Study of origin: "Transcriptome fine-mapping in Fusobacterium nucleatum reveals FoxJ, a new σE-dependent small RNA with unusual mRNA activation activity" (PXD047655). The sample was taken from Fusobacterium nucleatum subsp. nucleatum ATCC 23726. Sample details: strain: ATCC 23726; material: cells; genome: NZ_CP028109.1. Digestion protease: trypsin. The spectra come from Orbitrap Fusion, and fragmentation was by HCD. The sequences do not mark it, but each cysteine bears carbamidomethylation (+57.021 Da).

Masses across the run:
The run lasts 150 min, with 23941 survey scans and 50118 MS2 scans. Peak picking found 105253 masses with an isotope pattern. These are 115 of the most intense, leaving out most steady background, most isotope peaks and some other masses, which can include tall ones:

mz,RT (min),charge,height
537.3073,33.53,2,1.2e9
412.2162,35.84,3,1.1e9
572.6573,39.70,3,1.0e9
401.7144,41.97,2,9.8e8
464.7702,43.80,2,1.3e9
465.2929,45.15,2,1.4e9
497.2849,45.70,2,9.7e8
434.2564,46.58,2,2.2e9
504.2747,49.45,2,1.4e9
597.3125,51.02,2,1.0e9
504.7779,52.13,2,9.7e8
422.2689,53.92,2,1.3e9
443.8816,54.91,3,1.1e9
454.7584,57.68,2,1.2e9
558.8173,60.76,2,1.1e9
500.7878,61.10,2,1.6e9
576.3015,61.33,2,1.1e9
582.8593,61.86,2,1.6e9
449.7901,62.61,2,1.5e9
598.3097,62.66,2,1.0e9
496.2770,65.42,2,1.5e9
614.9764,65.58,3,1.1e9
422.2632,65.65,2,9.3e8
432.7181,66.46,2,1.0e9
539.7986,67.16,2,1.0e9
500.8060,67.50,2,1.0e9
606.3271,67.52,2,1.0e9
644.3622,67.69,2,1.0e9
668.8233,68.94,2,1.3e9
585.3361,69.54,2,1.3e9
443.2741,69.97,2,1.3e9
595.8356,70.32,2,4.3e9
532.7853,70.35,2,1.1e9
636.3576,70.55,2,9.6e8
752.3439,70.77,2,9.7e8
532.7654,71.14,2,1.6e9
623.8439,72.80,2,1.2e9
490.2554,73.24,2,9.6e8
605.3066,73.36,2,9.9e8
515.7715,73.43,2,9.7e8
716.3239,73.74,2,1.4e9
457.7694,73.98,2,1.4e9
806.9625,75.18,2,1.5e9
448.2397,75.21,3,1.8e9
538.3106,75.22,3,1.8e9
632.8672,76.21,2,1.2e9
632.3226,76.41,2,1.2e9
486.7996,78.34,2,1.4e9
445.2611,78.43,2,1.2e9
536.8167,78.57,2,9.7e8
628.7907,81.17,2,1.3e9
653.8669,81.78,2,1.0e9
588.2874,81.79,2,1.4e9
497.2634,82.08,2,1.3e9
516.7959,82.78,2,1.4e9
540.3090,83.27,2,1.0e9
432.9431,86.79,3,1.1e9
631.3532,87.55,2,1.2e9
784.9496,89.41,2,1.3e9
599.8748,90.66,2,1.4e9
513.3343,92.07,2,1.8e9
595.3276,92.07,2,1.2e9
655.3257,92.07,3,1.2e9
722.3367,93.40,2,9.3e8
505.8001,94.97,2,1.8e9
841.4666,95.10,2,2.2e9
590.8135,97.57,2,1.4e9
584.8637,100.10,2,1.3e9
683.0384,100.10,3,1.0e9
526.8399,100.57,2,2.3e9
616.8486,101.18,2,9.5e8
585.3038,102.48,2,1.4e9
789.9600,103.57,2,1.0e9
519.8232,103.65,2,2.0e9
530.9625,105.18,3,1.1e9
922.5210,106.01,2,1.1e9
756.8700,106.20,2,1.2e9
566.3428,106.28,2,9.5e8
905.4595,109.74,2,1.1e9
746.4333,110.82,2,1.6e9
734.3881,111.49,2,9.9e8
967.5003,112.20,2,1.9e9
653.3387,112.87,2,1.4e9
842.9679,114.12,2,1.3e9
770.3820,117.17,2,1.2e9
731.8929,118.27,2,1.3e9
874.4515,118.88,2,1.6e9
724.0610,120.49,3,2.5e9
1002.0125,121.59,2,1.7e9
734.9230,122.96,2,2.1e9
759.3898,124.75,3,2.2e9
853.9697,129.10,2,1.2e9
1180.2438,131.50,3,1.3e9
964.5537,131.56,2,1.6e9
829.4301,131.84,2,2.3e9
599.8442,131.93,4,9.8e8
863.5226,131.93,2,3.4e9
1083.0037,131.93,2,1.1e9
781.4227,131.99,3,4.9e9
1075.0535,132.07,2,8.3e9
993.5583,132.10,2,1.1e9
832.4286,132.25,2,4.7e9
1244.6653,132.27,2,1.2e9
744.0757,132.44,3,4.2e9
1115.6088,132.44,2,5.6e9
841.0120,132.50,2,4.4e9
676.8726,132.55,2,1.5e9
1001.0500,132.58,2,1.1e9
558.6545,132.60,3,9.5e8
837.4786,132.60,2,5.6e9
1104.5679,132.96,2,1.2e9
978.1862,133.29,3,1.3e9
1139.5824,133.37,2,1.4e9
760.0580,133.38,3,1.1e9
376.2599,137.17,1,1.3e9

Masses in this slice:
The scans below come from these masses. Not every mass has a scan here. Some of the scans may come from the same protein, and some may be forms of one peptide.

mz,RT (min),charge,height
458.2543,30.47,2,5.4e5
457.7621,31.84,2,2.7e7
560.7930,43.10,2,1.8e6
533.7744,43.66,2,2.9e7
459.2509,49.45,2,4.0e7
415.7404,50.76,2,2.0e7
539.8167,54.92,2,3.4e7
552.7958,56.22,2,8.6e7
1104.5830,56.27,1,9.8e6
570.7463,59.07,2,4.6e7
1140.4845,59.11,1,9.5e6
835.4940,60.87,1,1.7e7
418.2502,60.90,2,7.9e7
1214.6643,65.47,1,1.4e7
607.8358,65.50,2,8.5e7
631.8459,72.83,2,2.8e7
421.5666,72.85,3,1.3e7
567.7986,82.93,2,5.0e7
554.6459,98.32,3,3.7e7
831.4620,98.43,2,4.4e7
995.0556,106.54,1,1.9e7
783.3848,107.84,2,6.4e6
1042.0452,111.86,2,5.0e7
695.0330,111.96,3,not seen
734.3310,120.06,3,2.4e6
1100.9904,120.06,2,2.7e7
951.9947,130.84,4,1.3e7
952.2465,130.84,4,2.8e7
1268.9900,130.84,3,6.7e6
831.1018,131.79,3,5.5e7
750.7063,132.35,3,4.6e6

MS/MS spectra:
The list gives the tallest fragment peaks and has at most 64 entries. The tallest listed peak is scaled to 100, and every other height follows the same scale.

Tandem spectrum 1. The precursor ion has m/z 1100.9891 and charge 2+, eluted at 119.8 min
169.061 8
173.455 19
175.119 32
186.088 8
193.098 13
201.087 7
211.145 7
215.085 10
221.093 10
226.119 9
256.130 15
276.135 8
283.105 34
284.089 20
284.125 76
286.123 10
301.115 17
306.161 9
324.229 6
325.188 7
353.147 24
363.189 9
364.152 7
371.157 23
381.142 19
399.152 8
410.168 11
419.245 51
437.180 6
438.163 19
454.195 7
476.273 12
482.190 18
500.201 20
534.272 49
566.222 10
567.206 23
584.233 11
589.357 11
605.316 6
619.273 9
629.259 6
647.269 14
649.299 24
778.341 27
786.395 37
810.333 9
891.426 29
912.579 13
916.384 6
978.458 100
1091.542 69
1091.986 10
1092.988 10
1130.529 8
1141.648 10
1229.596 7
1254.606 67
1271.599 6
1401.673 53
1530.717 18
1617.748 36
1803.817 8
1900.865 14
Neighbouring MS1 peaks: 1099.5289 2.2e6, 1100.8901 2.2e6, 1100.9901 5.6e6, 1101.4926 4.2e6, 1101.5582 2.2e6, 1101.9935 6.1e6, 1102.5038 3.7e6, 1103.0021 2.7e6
Matches:
1. QGDPGESEFYLSLEDDLMR (99%)
Peak assignments: y8 at 978.458, int(PGE) at 284.125, y9 at 1091.542, y10 at 1254.606, y11 at 1401.673, y3 at 419.245, y4 at 534.272, y13 at 1617.748, b3-H2O at 283.105, y1 at 175.119, y7 at 891.426, y6 at 778.341, y5 at 649.299, int(PGES) at 371.157, b6-NH3 at 567.206, b3-NH3 at 284.089, int(PGESE) at 500.201, b4-NH3 at 381.142, b5-NH3 at 438.163, y12 at 1530.717, b3 at 301.115, int(PGESEF) at 647.269, y16 at 1900.865, b6 at 584.233, b6-H2O at 566.222, parent-H2O++ at 1091.986, y2 at 306.161, int(DPGE) at 399.152, b2-NH3 at 169.061, b2 at 186.088, y15 at 1803.817, int(SEF) at 364.152, b5-H2O at 437.180

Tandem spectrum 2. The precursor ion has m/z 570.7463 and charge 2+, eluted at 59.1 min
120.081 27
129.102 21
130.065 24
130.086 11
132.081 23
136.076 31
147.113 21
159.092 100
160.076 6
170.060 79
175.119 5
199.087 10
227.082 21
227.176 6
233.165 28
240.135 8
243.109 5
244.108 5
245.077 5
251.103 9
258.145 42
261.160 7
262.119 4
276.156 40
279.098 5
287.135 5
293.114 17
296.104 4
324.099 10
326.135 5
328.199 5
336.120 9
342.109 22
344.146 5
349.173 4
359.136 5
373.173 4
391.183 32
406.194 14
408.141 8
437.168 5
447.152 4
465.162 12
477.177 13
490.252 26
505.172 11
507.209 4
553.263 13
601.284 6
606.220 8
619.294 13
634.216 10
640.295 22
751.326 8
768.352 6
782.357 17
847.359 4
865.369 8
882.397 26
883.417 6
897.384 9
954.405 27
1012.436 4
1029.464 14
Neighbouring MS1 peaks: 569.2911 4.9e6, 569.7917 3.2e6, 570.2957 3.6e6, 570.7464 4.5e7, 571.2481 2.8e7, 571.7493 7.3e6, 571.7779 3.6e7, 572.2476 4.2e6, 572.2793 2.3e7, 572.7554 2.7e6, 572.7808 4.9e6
Matches:
1. WGDYEVDEK (99%)
Peak assignments: imm. W at 159.092, y2-H2O at 258.145, y2 at 276.156, y3 at 391.183, imm. Y at 136.076, y8 at 954.405, y4 at 490.252, y1-H2O at 129.102, y1 at 147.113, int(YE) at 293.114, y6 at 782.357, y5 at 619.294, int(GDYE) at 465.162, y1-NH3 at 130.086, y7 at 897.384, int(DY-CO) at 251.103, int(GDY) at 336.120, int(DYE) at 408.141, y5-H2O at 601.284, int(DY) at 279.098, int(EVD) at 344.146, b2 at 244.108, int(DE) at 245.077, b3 at 359.136, int(EVD-H2O) at 326.135, int(DYEV) at 507.209, y3-H2O at 373.173

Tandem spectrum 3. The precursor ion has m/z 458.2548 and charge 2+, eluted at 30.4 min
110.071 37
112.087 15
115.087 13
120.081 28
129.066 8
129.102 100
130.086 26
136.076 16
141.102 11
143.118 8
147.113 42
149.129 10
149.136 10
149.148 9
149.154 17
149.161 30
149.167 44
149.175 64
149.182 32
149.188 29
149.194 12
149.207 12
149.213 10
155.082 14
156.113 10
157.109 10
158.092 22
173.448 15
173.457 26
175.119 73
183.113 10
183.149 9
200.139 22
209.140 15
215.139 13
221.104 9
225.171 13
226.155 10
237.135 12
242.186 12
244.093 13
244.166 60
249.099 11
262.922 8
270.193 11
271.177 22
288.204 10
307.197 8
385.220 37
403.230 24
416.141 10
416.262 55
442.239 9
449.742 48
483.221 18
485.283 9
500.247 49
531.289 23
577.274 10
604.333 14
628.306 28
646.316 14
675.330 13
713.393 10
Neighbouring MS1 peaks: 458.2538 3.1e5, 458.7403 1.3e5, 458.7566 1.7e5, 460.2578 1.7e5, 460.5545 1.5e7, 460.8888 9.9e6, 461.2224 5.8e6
Matches:
1. RIDN(deam)QLR (99%)
Peak assignments: y1 at 175.119, y3 at 416.262, b4 at 500.247, parent-NH3++ at 449.742, b3 at 385.220, b5 at 628.306, y4 at 531.289, y2-NH3 at 271.177, y1-NH3 at 158.092, b4-NH3 at 483.221, imm. R-NH3 at 112.087, y5 at 646.316, b2 at 270.193, y1-H2O at 157.109, y2 at 288.204

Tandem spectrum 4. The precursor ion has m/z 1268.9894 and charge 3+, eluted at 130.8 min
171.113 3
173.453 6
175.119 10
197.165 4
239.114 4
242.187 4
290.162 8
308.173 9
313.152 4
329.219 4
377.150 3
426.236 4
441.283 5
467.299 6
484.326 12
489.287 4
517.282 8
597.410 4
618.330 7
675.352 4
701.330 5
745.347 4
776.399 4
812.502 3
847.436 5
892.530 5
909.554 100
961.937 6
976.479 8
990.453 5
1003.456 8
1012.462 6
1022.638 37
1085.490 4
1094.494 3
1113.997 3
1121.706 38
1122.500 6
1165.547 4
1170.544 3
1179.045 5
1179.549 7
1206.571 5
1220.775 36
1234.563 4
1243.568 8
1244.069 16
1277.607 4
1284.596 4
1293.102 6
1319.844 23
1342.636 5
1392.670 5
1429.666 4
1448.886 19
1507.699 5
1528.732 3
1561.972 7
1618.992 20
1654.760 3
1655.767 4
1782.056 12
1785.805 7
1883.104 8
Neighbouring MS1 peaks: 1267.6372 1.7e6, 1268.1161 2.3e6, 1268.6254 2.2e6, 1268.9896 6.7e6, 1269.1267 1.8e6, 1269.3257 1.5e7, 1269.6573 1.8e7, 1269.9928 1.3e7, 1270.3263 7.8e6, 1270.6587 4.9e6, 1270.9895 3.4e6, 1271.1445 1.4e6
Matches:
1. KLSGMTGTAETEATEFMHTYGLEVVVIPTNLPVIR (99%)
Peak assignments: y8 at 909.554, y10 at 1121.706, y9 at 1022.638, y11 at 1220.775, y12 at 1319.844, y15 at 1618.992, y13 at 1448.886, b23++ isotope at 1244.069, y4 at 484.326, y16 at 1782.056, y1 at 175.119, y17 at 1883.104, b5 at 517.282, b23++ at 1243.568, b10 at 976.479, b19-H2O++ at 1003.456, b17 at 1785.805, b22++ isotope at 1179.549, b6 at 618.330, y14 at 1561.972, b19++ at 1012.462, b21++ at 1122.500, b24++ at 1293.102, y4-NH3 at 467.299, b18++ at 961.937, b12 at 1206.571, b15 at 1507.699, y8-NH3 at 892.530, b9 at 847.436, b25++ at 1342.636, b22++ at 1179.045, int(IPTN) at 426.236, int(HT) at 239.114, b8 at 776.399, a5 at 489.287, y5 at 597.410, b3 at 329.219, b23-H2O++ at 1234.563, b2 at 242.187, b24-NH3++ at 1284.596, b13 at 1277.607, b15-H2O++ at 745.347, b7 at 675.352, int(PTN) at 313.152, b16 isotope at 1655.767, b21-NH3++ at 1113.997, int(GL) at 171.113, y7 at 812.502, b16 at 1654.760, int(SGMT) at 377.150

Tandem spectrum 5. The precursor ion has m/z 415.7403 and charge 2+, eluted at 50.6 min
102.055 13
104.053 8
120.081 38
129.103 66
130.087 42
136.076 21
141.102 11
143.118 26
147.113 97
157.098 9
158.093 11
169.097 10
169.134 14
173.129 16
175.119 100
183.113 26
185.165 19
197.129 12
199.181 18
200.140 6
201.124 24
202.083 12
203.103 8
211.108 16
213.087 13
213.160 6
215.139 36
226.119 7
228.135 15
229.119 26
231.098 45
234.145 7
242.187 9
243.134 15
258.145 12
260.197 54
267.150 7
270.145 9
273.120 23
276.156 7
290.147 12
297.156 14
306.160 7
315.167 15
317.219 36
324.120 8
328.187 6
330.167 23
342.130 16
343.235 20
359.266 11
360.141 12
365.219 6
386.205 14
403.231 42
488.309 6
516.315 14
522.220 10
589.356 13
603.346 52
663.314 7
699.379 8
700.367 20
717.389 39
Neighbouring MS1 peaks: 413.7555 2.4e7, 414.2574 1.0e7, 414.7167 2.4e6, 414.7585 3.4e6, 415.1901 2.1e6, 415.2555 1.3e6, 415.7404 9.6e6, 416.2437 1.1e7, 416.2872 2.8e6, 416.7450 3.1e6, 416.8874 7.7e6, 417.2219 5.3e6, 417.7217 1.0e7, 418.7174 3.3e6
Matches:
1. INSIIDR (99%)
Peak assignments: y1 at 175.119, y5 at 603.346, y3 at 403.231, y6 at 717.389, y2-NH3 at 273.120, y6-NH3 at 700.367, b2-NH3 at 211.108, b3 at 315.167, b2 at 228.135, y3-NH3 at 386.205, b3-H2O at 297.156, y4 at 516.315, y2 at 290.147, y1-NH3 at 158.093, y6-H2O at 699.379, a2 at 200.140

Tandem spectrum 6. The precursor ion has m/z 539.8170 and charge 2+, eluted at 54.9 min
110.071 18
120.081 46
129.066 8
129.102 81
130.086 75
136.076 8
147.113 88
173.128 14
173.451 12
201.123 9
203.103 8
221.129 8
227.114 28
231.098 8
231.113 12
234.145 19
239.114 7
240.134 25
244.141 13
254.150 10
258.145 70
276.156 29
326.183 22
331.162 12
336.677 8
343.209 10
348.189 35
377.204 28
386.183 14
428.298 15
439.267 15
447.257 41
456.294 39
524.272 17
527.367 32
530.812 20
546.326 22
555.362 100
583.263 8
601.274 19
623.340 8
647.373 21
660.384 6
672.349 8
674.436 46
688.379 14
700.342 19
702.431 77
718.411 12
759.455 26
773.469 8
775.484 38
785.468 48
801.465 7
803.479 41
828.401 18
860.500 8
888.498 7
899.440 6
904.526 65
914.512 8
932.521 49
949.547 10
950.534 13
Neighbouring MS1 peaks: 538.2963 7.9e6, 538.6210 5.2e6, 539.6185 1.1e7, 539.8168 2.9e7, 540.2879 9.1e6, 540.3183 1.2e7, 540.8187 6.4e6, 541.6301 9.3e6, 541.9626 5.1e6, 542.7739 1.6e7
Matches:
1. SRVIVFTEK (99%)
Peak assignments: b5 at 555.362, y1 at 147.113, y1-H2O at 129.102, b6 at 702.431, y1-NH3 at 130.086, y2-H2O at 258.145, a8 at 904.526, b8 at 932.521, b7-H2O at 785.468, a6 at 674.436, imm. F at 120.081, b7 at 803.479, b4 at 456.294, a7 at 775.484, a5 at 527.367, y2 at 276.156, b2-NH3 at 227.114, y3 at 377.204, b3-NH3 at 326.183, parent-H2O++ at 530.812, y4 at 524.272, b4-NH3 at 439.267, a4 at 428.298, b2 at 244.141, y6-H2O at 718.411, b3 at 343.209, int(TE) at 231.098, y5 at 623.340, int(TE-CO) at 203.103, b8-H2O at 914.512

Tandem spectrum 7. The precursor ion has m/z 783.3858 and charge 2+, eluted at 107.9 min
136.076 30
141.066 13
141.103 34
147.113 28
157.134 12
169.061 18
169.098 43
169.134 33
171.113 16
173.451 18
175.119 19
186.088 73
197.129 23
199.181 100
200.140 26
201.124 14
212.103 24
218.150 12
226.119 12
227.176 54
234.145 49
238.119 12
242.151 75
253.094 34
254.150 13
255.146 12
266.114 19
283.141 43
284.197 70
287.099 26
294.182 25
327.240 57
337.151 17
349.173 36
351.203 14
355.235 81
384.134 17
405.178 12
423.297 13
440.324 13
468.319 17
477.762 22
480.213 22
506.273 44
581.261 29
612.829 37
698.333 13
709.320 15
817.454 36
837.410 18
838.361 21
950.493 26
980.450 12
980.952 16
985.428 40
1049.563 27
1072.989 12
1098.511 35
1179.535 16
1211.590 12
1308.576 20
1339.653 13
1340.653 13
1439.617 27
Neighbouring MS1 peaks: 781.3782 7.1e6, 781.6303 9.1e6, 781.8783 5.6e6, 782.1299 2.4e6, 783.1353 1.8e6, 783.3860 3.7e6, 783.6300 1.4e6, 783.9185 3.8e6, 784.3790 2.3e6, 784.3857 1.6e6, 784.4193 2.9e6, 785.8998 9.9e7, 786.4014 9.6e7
Matches:
1. DNGEVVIIDEFTGR picked at isotope +2 (50%)
2. DN(deam)GEVVIIDEFTGR picked at isotope +1 (10%)
3. something unlisted (40%)
Peak assignments for the first candidate: y9 at 1049.563, b3 at 287.099, y8 at 950.493, y1 at 175.119, y7 at 837.410

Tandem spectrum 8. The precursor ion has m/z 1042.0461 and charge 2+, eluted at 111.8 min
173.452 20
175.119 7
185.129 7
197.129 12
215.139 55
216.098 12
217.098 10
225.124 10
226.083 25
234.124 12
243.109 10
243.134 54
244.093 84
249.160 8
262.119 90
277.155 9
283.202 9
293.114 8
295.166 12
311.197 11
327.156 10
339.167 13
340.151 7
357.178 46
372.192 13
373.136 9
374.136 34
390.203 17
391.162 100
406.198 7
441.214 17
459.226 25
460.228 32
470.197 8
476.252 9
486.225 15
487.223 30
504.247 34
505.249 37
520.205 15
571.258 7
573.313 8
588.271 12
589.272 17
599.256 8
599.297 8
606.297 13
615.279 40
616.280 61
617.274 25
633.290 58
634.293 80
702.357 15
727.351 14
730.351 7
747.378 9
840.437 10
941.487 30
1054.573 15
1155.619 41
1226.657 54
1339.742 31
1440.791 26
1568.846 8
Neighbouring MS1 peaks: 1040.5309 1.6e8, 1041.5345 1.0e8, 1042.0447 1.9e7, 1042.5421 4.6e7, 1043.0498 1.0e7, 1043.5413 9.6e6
Matches:
1. IASENQTLATITLQNYFR (99%)
Peak assignments: y10 at 1226.657, y9 at 1155.619, y11 at 1339.742, y7 at 941.487, y12 at 1440.791, y8 at 1054.573, y5 at 727.351, y6 at 840.437, y4 at 599.297, y13 at 1568.846, b2 at 185.129, y1 at 175.119

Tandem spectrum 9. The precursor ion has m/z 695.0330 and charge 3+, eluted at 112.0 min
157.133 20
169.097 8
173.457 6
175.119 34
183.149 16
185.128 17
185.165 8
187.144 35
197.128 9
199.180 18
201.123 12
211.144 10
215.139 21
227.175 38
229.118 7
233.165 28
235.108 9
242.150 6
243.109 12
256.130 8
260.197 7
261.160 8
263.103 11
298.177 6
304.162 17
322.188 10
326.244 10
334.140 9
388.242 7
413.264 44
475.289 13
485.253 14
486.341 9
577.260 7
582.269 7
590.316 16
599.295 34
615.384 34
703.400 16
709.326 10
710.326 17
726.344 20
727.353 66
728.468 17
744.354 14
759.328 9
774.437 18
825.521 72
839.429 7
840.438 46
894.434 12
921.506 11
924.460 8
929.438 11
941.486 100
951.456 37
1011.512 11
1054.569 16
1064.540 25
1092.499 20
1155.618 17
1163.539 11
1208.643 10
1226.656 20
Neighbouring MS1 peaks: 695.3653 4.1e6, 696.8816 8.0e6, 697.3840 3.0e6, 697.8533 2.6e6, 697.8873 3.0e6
The same neutral mass as scan 8, at another charge and at about the same time. The peaks in common include that scan's y1, y4, y5, y6, y7, y8, y9 and y10.
Matches:
1. IASENQTLATITLQNYFR (99%)
Peak assignments: y7 at 941.486, y5 at 727.353, y6 at 840.438, int(TL-CO) at 187.144, y1 at 175.119, y4 at 599.295, int(TL) at 215.139, b7-H2O at 726.344, a2 at 157.133, y10 at 1226.656, y9 at 1155.618, y5-NH3 at 710.326, b2 at 185.128, y8 at 1054.569, y3 at 485.253, b7 at 744.354, int(NQ) at 243.109, b10-H2O at 1011.512, y2 at 322.188, y10-H2O at 1208.643, int(TL-H2O) at 197.128, y7-NH3 at 924.460, b8-H2O at 839.429, y4-NH3 at 582.269, int(LQ) at 242.150

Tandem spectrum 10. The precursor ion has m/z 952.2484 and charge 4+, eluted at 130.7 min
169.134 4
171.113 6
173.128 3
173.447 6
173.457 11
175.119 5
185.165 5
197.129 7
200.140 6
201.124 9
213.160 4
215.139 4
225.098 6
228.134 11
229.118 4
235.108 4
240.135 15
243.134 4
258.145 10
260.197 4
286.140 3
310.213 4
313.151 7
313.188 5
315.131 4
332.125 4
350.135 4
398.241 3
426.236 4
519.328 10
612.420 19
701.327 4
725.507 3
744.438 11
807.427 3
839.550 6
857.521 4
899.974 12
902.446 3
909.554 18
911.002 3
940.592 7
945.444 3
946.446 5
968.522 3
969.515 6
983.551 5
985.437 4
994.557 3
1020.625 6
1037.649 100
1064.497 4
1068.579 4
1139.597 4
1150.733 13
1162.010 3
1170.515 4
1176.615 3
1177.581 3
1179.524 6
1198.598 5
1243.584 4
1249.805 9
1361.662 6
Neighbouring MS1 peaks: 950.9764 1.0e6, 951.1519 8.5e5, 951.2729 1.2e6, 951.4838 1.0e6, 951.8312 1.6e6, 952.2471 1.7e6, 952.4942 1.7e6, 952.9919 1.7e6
Matches:
1. LSGMTGTAETEATEFMHTYGLEVVVIPTNLPVIRK picked at isotope +1 (90%)
Peak assignments: y9 at 1037.649, y5 at 612.420, b3-H2O at 240.135, y10 at 1150.733, int(NL) at 228.134, y9++ at 519.328, b3 at 258.145, y11 at 1249.805, b2 at 201.124, int(PTN) at 313.151, y8 at 940.592, int(PV) at 197.129, y3-NH3++ at 200.140, y9-NH3 at 1020.625, b22++ at 1179.524, int(GL) at 171.113, y7 at 839.550, int(VI-CO) at 185.165, int(LE-CO) at 215.139, int(LE) at 243.134, int(IPTN) at 426.236, int(PV-CO) at 169.134, b22-H2O++ at 1170.515, y31+++ at 1139.597, int(EV) at 229.118, int(VI) at 213.160, b8-H2O at 701.327, int(VIP) at 310.213, a2 at 173.128, y6 at 725.507

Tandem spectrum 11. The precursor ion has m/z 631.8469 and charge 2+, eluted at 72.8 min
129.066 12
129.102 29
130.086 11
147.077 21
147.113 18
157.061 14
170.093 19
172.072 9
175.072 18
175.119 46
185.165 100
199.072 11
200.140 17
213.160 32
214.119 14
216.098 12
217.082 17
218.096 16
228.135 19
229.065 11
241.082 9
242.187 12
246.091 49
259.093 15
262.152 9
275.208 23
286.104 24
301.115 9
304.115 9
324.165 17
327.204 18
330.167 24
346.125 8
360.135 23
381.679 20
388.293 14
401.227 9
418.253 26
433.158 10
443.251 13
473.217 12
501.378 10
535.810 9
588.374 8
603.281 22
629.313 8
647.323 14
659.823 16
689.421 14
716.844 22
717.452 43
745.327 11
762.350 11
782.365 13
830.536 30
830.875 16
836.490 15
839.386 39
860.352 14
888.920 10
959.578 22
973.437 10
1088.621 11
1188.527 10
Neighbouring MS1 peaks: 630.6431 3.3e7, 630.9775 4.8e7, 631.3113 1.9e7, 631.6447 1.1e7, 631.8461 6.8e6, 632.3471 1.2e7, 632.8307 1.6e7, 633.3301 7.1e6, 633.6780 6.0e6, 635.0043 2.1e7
Matches:
1. SSEELSELLKK (99%)
Peak assignments: y6 at 717.452, y7 at 830.536, y1-H2O at 129.102, b3-H2O at 286.104, int(ELS) at 330.167, y2 at 275.208, y8 at 959.578, a2 at 147.077, b2 at 175.072, y1 at 147.113, b2-H2O at 157.061, y3 at 388.293, int(LSEL) at 443.251, y1-NH3 at 130.086, y9 at 1088.621, b4 at 433.158, y4 at 501.378, y9-H2O++ at 535.810, b3 at 304.115, int(SEE) at 346.125
Looks chimeric with: IVNMNLSQLDDNDSRR, charge 3, m/z 630.64; its peaks: y1 at 175.119, b2 at 213.160, b3 at 327.204, y3 at 418.253, y5 at 647.323, y6 at 762.350

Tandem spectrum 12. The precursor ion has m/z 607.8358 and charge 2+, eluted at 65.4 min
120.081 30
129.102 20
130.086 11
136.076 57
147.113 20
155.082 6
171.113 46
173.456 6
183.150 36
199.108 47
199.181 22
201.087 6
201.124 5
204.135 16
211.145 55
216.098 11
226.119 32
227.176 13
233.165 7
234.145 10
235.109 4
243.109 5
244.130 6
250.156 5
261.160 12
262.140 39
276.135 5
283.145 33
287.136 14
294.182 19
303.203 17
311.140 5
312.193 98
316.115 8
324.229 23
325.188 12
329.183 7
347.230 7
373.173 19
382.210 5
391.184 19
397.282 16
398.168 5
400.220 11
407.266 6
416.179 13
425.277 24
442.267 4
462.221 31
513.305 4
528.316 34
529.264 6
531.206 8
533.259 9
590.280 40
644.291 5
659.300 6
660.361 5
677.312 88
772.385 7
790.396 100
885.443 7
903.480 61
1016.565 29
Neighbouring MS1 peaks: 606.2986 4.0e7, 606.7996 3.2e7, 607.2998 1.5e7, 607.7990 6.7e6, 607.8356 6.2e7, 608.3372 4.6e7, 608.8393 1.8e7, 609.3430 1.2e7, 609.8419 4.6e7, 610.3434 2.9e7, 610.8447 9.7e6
Matches:
1. TPLIISGAAEDK (99%)
Peak assignments: y8 at 790.396, b3 at 312.193, y7 at 677.312, y9 at 903.480, int(PL) at 211.145, b2 at 199.108, a2 at 171.113, y6 at 590.280, y2 at 262.140, int(PL-CO) at 183.150, y4 at 462.221, y10 at 1016.565, b4 at 425.277, int(PLI) at 324.229, int(LI-CO) at 199.181, y1-H2O at 129.102, y1 at 147.113, y3-H2O at 373.173, y3 at 391.184, b3-H2O at 294.182, a4 at 397.282, int(SGAA) at 287.136, int(LI) at 227.176, y1-NH3 at 130.086, int(SGA) at 216.098, y5 at 533.259, int(AED) at 316.115, int(ISGA) at 329.183, y8-H2O at 772.385, int(AE) at 201.087, b4-H2O at 407.266, y2-H2O at 244.130, y7-H2O at 659.300, int(IS) at 201.124

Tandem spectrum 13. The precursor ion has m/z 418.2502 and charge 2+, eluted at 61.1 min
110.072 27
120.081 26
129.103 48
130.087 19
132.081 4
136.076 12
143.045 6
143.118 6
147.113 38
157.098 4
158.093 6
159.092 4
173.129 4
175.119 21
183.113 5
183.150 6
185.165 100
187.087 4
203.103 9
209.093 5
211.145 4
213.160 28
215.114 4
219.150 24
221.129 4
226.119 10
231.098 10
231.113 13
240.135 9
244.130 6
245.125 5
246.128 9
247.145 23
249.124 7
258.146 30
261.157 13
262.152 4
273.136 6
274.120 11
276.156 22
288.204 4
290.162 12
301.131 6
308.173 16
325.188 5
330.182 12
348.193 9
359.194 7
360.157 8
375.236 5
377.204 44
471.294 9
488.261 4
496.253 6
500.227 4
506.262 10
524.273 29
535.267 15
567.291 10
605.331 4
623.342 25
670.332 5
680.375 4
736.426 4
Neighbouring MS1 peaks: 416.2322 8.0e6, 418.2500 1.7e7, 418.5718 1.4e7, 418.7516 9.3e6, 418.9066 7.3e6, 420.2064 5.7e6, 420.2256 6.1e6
Compared with scan 6, this peptide measures about 243.13 Da lighter. Shared peaks include scan 6's y1, y2, y3, y4 and y5. Moved by the same mass: scan 6's b4 to 213.160 (b2 here).
Matches:
1. VIVFTEK (99%)
Peak assignments: a2 at 185.165, y1-H2O at 129.103, y3 at 377.204, y1 at 147.113, y2-H2O at 258.146, y4 at 524.273, b2 at 213.160, imm. F at 120.081, y5 at 623.342, int(VF-CO) at 219.150, int(VF) at 247.145, y2 at 276.156, y1-NH3 at 130.087, int(FT-H2O) at 231.113, int(VFT-H2O) at 330.182, int(TE) at 231.098, y4-H2O at 506.262, int(TE-CO) at 203.103, int(VFT) at 348.193, int(FT) at 249.124, y3-H2O at 359.194, y6 at 736.426, int(FT-CO) at 221.129, y5-H2O at 605.331

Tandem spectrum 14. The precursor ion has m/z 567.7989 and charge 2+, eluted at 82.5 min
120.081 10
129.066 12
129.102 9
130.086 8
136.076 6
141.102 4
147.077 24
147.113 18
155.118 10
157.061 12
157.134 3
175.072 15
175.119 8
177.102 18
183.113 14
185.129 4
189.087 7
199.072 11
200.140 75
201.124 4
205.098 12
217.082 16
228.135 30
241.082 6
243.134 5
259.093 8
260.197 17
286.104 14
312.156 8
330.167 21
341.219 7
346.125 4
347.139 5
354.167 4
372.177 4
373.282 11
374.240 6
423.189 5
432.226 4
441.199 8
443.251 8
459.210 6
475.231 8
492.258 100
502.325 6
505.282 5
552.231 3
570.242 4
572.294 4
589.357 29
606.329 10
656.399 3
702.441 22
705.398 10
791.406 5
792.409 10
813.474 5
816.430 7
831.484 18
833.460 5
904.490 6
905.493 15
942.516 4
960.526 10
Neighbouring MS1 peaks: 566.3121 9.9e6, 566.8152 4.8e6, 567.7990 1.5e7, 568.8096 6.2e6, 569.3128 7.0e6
Relative to scan 11, this peptide measures about 128.10 Da lighter. The peaks in common include that scan's b2 and y1. Shifted by that mass: scan 11's y3 to 260.197 (y2 here), y4 to 373.282 (y3 here), y6 to 589.357 (y5 here), y7 to 702.441 (y6 here), y8 to 831.484 (y7 here).
Matches:
1. SSEELSELLK (99%)
Peak assignments: y5 at 589.357, a2 at 147.077, y6 at 702.441, int(ELS) at 330.167, y7 at 831.484, y1 at 147.113, y2 at 260.197, b2 at 175.072, b3-H2O at 286.104, b2-H2O at 157.061, y3 at 373.282, y8 at 960.526, y1-H2O at 129.102, int(ELS-H2O) at 312.156, y1-NH3 at 130.086, int(LSEL) at 443.251, y4 at 502.325, int(SEEL) at 459.210, y7-H2O at 813.474, int(EEL-H2O) at 354.167, int(SEE) at 346.125, int(EEL) at 372.177, y8-H2O at 942.516
Looks chimeric with: NILALDPGYR, charge 2, m/z 566.31; its peaks: y1 at 175.119, b2 at 228.135, b3 at 341.219, y4 at 492.258, y7 at 791.406, y8 at 904.490

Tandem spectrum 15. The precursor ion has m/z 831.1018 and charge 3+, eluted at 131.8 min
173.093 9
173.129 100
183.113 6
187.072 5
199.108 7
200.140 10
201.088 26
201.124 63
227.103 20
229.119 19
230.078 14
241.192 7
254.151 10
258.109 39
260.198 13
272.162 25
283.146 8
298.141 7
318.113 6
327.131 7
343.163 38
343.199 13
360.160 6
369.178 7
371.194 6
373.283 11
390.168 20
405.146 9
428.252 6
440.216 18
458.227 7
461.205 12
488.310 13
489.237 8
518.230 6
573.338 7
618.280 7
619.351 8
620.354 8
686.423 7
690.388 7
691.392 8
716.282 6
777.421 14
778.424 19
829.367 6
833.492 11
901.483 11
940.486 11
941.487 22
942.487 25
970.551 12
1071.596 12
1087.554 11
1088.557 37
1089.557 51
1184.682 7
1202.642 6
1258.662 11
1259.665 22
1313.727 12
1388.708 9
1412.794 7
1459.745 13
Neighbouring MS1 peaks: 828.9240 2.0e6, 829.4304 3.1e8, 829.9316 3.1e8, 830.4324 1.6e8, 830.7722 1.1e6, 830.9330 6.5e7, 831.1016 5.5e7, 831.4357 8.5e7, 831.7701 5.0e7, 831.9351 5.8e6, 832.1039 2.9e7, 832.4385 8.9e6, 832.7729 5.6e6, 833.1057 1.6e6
Matches:
1. IDNLYAPEYVELTHFLNQALK (99%)
Peak assignments: a2 at 201.124, b3 at 343.163, int(PEY) at 390.168, b2 at 229.119, y2 at 260.198, y8 at 970.551, y9 at 1071.596, y11 at 1313.727, int(YAPE) at 461.205, y15++ at 901.483, y7 at 833.492, int(PEYV) at 489.237, y10 at 1184.682, y5 at 573.338, int(APE) at 298.141, int(PEYVE) at 618.280, y6 at 686.423, y12 at 1412.794

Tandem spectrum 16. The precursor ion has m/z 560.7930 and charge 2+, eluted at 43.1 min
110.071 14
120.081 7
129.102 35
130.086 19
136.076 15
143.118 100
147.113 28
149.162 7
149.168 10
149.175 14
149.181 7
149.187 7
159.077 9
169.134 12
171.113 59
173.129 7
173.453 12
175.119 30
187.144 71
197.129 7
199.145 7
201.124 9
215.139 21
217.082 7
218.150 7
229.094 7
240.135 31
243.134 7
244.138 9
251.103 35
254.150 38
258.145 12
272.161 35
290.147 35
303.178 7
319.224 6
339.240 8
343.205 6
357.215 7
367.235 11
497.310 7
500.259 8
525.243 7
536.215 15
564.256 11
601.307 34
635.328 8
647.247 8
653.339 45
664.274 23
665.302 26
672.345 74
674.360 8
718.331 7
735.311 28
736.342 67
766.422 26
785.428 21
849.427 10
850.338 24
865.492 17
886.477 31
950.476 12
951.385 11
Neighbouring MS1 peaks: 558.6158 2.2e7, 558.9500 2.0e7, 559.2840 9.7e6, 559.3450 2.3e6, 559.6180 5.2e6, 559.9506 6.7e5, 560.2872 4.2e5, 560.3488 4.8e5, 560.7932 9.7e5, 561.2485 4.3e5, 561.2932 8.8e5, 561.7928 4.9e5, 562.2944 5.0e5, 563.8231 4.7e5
Matches:
1. AVTIATNM(ox)AGR (99%)
Peak assignments: a2 at 143.118, y7-CH4SO at 672.345, y7 at 736.342, b2 at 171.113, b3-H2O at 254.150, b3 at 272.161, y6-CH4SO at 601.307, y9-CH4SO at 886.477, y1 at 175.119, y6 at 665.302, y8-CH4SO at 785.428, y9 at 950.476, y5 at 564.256, b4-H2O at 367.235, y8 at 849.427, y5-CH4SO at 500.259, y3 at 303.178, y7-H2O at 718.331
Looks chimeric with: GLTDAQMDDR, charge 2, m/z 561.25; its peaks: y2 at 290.147, y4 at 536.215, y5 at 664.274, y6 at 735.311, y7 at 850.338, y8 at 951.385

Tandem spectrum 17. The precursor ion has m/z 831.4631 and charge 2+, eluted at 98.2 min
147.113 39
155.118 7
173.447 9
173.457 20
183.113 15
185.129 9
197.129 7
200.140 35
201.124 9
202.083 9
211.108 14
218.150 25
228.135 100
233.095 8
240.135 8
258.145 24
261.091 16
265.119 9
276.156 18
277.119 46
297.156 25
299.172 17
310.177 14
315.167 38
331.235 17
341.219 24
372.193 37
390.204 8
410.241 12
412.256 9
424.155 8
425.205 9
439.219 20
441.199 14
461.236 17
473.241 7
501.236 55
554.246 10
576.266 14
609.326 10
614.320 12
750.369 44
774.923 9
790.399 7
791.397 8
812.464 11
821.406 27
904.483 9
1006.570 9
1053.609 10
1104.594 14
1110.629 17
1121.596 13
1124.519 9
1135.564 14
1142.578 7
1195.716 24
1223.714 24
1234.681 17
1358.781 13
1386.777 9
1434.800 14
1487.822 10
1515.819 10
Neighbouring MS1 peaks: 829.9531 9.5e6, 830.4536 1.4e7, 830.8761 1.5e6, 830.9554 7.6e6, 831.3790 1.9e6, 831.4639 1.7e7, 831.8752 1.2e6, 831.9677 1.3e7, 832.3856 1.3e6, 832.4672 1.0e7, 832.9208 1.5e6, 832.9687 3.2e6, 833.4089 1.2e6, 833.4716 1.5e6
Relative to scan 5, the neutral mass is about 831.45 Da heavier. The peaks in common include scan 5's b2 and b3. Moved by the same mass: that scan's y1 to 1006.570 (y8 here), y2 to 1121.596 (y9 here), y3 to 1234.681 (y10 here), y5 to 1434.800 (y12 here).
Matches:
1. INSIIDRIQGLYEK (99%)
Peak assignments: b2 at 228.135, y1 at 147.113, b3 at 315.167, a2 at 200.140, b3-H2O at 297.156, a11 at 1195.716, y2-H2O at 258.145, b11 at 1223.714, y3 at 439.219, y2 at 276.156, b10 at 1110.629, int(IQG) at 299.172, y10 at 1234.681, int(SI-H2O) at 183.113, b2-NH3 at 211.108, y12 at 1434.800, y9 at 1121.596, a12 at 1358.781, b4-H2O at 410.241, b7 at 812.464, b9 at 1053.609, b13 at 1515.819, y5 at 609.326, a13 at 1487.822, int(SI) at 201.124, y8 at 1006.570, b12 at 1386.777, y13++ at 774.923, int(NS) at 202.083
Looks chimeric with: LNLALSNIAPVEDYK, charge 2, m/z 830.45; its peaks: y2 at 310.177, b3 at 341.219, b4 at 412.256, y3 at 425.205, y4 at 554.246, y6 at 750.369, y7 at 821.406, y10 at 1135.564

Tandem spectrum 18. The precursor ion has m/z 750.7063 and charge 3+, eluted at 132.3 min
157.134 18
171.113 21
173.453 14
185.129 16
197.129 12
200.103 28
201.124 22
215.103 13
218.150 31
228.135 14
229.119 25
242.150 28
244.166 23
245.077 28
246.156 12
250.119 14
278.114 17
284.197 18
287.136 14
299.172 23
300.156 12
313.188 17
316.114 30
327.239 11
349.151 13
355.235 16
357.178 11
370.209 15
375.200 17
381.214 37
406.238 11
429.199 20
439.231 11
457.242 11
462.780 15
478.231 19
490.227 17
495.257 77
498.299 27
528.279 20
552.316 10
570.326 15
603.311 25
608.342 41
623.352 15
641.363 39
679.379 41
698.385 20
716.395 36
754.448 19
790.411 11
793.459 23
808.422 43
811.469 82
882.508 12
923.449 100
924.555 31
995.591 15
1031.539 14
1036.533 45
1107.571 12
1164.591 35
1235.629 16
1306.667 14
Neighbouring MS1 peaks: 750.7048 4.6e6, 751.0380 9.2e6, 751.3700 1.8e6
Matches:
1. ELNFCIVDEVDSILIDEAR (90%)
Peak assignments: y7-H2O at 811.469, y6 at 716.395, y5 at 603.311, y6-H2O at 698.385, y3 at 375.200, y4 at 490.227, y9 at 1031.539, y2 at 246.156, b3 at 357.178, y7-H2O++ at 406.238

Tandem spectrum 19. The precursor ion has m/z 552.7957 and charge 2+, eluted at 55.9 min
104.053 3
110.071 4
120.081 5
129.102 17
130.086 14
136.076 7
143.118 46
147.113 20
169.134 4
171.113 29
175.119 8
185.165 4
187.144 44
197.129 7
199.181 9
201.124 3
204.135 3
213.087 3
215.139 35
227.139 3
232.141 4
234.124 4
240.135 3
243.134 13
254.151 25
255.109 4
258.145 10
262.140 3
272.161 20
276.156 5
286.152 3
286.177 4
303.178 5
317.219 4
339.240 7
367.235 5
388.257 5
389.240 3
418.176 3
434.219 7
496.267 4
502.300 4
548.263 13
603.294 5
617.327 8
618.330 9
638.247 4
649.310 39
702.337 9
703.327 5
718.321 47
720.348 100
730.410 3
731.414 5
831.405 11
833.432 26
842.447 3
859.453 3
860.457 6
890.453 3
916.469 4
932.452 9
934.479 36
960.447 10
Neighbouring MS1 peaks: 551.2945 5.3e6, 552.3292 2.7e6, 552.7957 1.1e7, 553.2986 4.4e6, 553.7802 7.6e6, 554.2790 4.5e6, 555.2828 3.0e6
Relative to scan 16, this peptide measures about 15.99 Da lighter. Shared peaks include scan 16's b2, b3, y1 and y3. Moved by the same mass: scan 16's y5 to 548.263, y6 to 649.310, y7 to 720.348, y8 to 833.432, y9 to 934.479.
Matches:
1. AVTIATNMAGR (99%)
Peak assignments: y7 at 720.348, a2 at 143.118, int(TI-CO) at 187.144, y6 at 649.310, y9 at 934.479, int(TI) at 215.139, b2 at 171.113, y8 at 833.432, b3-H2O at 254.151, b3 at 272.161, y5 at 548.263, y7-H2O at 702.337, y1 at 175.119, int(TI-H2O) at 197.129, y4 at 434.219, y3 at 303.178, y7-NH3 at 703.327, b4-H2O at 367.235, y2 at 232.141, int(TIA) at 286.177, y9-H2O at 916.469, imm. M at 104.053, int(VT) at 201.124, int(ATNM) at 418.176, y3-NH3 at 286.152

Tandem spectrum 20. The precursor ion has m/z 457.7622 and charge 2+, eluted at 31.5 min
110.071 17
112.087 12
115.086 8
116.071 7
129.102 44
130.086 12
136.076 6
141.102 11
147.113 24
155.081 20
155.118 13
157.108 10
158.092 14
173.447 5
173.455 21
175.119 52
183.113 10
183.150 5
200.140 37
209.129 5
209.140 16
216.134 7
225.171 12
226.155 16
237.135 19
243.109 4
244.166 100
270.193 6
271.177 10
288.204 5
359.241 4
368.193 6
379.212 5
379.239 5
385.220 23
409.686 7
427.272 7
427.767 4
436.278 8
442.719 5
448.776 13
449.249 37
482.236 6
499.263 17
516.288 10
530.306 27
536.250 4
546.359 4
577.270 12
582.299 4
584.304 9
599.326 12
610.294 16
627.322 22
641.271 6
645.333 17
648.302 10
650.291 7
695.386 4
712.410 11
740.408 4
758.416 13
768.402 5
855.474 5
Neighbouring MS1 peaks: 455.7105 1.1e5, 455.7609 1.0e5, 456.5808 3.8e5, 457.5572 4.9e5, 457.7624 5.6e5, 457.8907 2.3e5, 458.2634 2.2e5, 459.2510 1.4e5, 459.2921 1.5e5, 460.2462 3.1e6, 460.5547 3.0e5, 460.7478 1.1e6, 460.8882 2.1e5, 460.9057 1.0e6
Against scan 3, the neutral mass is about 0.99 Da lighter. Recurring here: that scan's b2, b3, y1 and y2. Moved by the same mass: that scan's b4 to 499.263, b5 to 627.322, y4 to 530.306, y5 to 645.333.
Matches:
1. RIDNQLR (99%)
Peak assignments: y1 at 175.119, parent-NH3++ at 449.249, y4 at 530.306, b3 at 385.220, b5 at 627.322, y5 at 645.333, b4 at 499.263, b5-NH3 at 610.294, y1-NH3 at 158.092, y6 at 758.416, a5 at 599.326, imm. R-NH3 at 112.087, a6 at 712.410, y2-NH3 at 271.177, y1-H2O at 157.108, b3-NH3 at 368.193, b4-NH3 at 482.236, b2 at 270.193, y2 at 288.204, b6 at 740.408

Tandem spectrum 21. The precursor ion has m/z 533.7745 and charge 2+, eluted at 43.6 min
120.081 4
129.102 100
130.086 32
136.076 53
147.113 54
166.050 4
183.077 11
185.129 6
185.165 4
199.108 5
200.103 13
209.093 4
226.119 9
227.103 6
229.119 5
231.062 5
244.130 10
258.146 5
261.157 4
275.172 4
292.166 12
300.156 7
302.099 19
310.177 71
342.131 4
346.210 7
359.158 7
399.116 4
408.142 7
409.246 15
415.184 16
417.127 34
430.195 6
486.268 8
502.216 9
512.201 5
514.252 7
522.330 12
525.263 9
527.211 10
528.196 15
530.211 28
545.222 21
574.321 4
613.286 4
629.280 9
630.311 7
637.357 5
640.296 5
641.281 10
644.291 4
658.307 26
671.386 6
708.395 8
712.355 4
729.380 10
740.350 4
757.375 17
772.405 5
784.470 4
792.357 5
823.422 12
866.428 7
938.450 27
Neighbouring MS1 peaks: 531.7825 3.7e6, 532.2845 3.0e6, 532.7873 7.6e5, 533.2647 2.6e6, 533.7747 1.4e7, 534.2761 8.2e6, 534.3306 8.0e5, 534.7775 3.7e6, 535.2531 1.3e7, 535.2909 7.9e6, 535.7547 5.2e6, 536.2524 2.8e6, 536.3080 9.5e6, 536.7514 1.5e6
Matches:
1. KDDADLVYK (99%)
Peak assignments: y1-H2O at 129.102, y2 at 310.177, y1 at 147.113, imm. Y at 136.076, int(DDAD) at 417.127, y1-NH3 at 130.086, y8 at 938.450, b6 at 658.307, b5 at 545.222, int(DDA) at 302.099, b7 at 757.375, int(DADL) at 415.184, b5-NH3 at 528.196, y3 at 409.246, y7 at 823.422, y4 at 522.330, y2-H2O at 292.166, b6-NH3 at 641.281, a7 at 729.380, b2 at 244.130, b5-H2O at 527.211, parent-NH3++ at 525.263, b2-H2O at 226.119, y6 at 708.395, int(ADL) at 300.156, a6 at 630.311, b3 at 359.158, b2-NH3 at 227.103, b4 at 430.195, int(DD) at 231.062, int(DL) at 229.119, b6-H2O at 640.296, y5 at 637.357, b7-NH3 at 740.350, b3-NH3 at 342.131
Looks chimeric with: LAVIGKPNAGK, charge 2, m/z 534.33; its peaks: b2 at 185.129, y3 at 275.172, y5 at 486.268, y7 at 671.386, y8 at 784.470

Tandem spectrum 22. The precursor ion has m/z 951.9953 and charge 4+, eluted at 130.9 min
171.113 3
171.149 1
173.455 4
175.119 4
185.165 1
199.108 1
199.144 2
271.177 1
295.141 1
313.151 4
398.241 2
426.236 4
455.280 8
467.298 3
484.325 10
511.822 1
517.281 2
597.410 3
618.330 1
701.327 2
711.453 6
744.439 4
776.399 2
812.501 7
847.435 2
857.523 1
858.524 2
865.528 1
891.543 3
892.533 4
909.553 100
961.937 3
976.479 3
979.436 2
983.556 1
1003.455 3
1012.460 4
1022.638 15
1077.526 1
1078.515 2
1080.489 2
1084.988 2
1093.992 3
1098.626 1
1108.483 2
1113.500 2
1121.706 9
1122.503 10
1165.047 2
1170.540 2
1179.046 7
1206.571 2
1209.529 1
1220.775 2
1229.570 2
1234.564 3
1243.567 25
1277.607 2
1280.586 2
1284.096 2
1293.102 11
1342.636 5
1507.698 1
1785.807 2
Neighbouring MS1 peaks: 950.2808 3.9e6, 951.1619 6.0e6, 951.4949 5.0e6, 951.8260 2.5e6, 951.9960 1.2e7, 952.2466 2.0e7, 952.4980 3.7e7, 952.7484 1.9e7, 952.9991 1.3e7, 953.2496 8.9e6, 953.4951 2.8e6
The same neutral mass as scan 4, at another charge and at about the same time. The peaks in common include that scan's y1, y4, y5, y7, y8, y9, y10 and y11.
Matches:
1. KLSGMTGTAETEATEFMHTYGLEVVVIPTNLPVIR (99%)
Peak assignments: y8 at 909.553, b23++ at 1243.567, y9 at 1022.638, b24++ at 1293.102, y4 at 484.325, b21++ at 1122.503, y10 at 1121.706, y8++ at 455.280, b22++ at 1179.046, y7 at 812.501, y6 at 711.453, b25++ at 1342.636, int(PTN) at 313.151, y1 at 175.119, b19++ at 1012.460, y8-NH3 at 892.533, int(IPTN) at 426.236, b10 at 976.479, y4-NH3 at 467.298, b20++ at 1093.992, b18++ at 961.937, b23-H2O++ at 1234.564, int(GL) at 171.113, y5 at 597.410, b19-H2O++ at 1003.455, y11 at 1220.775, b20-H2O++ at 1084.988, b5 at 517.281, b12 at 1206.571, b13 at 1277.607, b8 at 776.399, b22-NH3++ at 1170.540, y7-NH3++ at 398.241, b24-H2O++ at 1284.096, b21-H2O++ at 1113.500, b17 at 1785.807, int(VV) at 199.144, b9 at 847.435, int(VV-CO) at 171.149, y9++ at 511.822, int(PTN-H2O) at 295.141, b6 at 618.330, y2-NH3 at 271.177, b15 at 1507.698, int(PT) at 199.108, b11 at 1077.526

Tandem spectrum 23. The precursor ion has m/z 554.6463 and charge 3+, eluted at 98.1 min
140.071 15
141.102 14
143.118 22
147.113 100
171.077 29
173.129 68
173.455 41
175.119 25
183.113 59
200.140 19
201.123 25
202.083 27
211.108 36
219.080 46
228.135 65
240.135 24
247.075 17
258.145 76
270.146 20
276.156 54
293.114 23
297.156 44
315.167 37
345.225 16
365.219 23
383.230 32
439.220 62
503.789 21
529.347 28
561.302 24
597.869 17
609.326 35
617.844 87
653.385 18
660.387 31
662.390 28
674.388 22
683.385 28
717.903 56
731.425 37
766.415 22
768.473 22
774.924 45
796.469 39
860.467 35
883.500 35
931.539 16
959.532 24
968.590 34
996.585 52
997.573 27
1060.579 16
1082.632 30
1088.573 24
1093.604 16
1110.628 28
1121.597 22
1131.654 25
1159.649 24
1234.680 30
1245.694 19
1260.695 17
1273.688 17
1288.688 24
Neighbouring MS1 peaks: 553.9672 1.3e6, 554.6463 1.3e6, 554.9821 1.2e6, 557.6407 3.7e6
The same neutral mass as scan 17, in a different charge state and at about the same time. The peaks in common include scan 17's b10, y1, y2, y3, y5, y9, y10 and y13++.
Matches:
1. INSIIDRIQGLYEK (99%)
Peak assignments: y1 at 147.113, y10++ at 617.844, y2-H2O at 258.145, int(SI-CO) at 173.129, b2 at 228.135, y3 at 439.220, int(SI-H2O) at 183.113, y12++ at 717.903, y2 at 276.156, y13++ at 774.924, b3-H2O at 297.156, b3 at 315.167, b2-NH3 at 211.108, y5 at 609.326, a10 at 1082.632, y10 at 1234.680, b10 at 1110.628, int(NS) at 202.083, int(SI) at 201.123, y9++ at 561.302, int(YE) at 293.114, y9 at 1121.597, y11++ at 674.388, y13-NH3++ at 766.415, y8++ at 503.789, a2 at 200.140, b10-NH3 at 1093.604

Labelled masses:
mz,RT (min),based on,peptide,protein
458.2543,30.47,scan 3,RIDN(deam)QLR,secA
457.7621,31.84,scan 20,RIDNQLR,secA
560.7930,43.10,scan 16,AVTIATNM(ox)AGR,secA
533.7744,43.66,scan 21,KDDADLVYK,secA
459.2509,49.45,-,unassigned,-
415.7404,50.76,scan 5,INSIIDR,secA
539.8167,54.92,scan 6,SRVIVFTEK,secA
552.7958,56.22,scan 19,AVTIATNMAGR,secA
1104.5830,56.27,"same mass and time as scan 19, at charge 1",AVTIATNMAGR,secA
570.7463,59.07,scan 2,WGDYEVDEK,secA
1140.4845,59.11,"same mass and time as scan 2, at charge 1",WGDYEVDEK,secA
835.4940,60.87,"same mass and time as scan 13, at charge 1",VIVFTEK,secA
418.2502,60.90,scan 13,VIVFTEK,secA
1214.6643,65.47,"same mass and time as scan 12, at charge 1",TPLIISGAAEDK,secA
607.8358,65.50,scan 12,TPLIISGAAEDK,secA
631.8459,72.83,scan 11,SSEELSELLKK,secA
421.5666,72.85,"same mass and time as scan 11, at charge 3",SSEELSELLKK,secA
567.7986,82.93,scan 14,SSEELSELLK,secA
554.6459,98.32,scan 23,INSIIDRIQGLYEK,secA
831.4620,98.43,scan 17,INSIIDRIQGLYEK,secA
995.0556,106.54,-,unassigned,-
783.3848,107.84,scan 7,DNGEVVIIDEFTGR picked at isotope +2 (uncertain),"secA, if the peptide is right"
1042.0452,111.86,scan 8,IASENQTLATITLQNYFR,secA
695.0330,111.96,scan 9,IASENQTLATITLQNYFR,secA
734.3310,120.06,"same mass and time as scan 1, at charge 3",QGDPGESEFYLSLEDDLMR,secA
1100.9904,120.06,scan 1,QGDPGESEFYLSLEDDLMR,secA
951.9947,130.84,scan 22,KLSGMTGTAETEATEFMHTYGLEVVVIPTNLPVIR,secA
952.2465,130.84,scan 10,LSGMTGTAETEATEFMHTYGLEVVVIPTNLPVIRK picked at isotope +1,secA
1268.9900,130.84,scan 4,KLSGMTGTAETEATEFMHTYGLEVVVIPTNLPVIR,secA
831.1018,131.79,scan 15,IDNLYAPEYVELTHFLNQALK,secA
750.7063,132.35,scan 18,ELNFCIVDEVDSILIDEAR,secA

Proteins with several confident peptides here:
- Scans 1, 2, 3, 4, 5, 6, 8, 9, 10, 11, 12, 13, 14, 15, 16, 17, 18, 19, 20, 21, 22 and 23: 17 peptides of Protein translocase subunit SecA (secA, Q8RI93). These scans cover residues 202-232, 271-288, 299-319, 370-387, 391-434, 440-453, 466-476, 504-514, 576-582 and 588-606 of its 869 residues. Scan 7 may belong here too.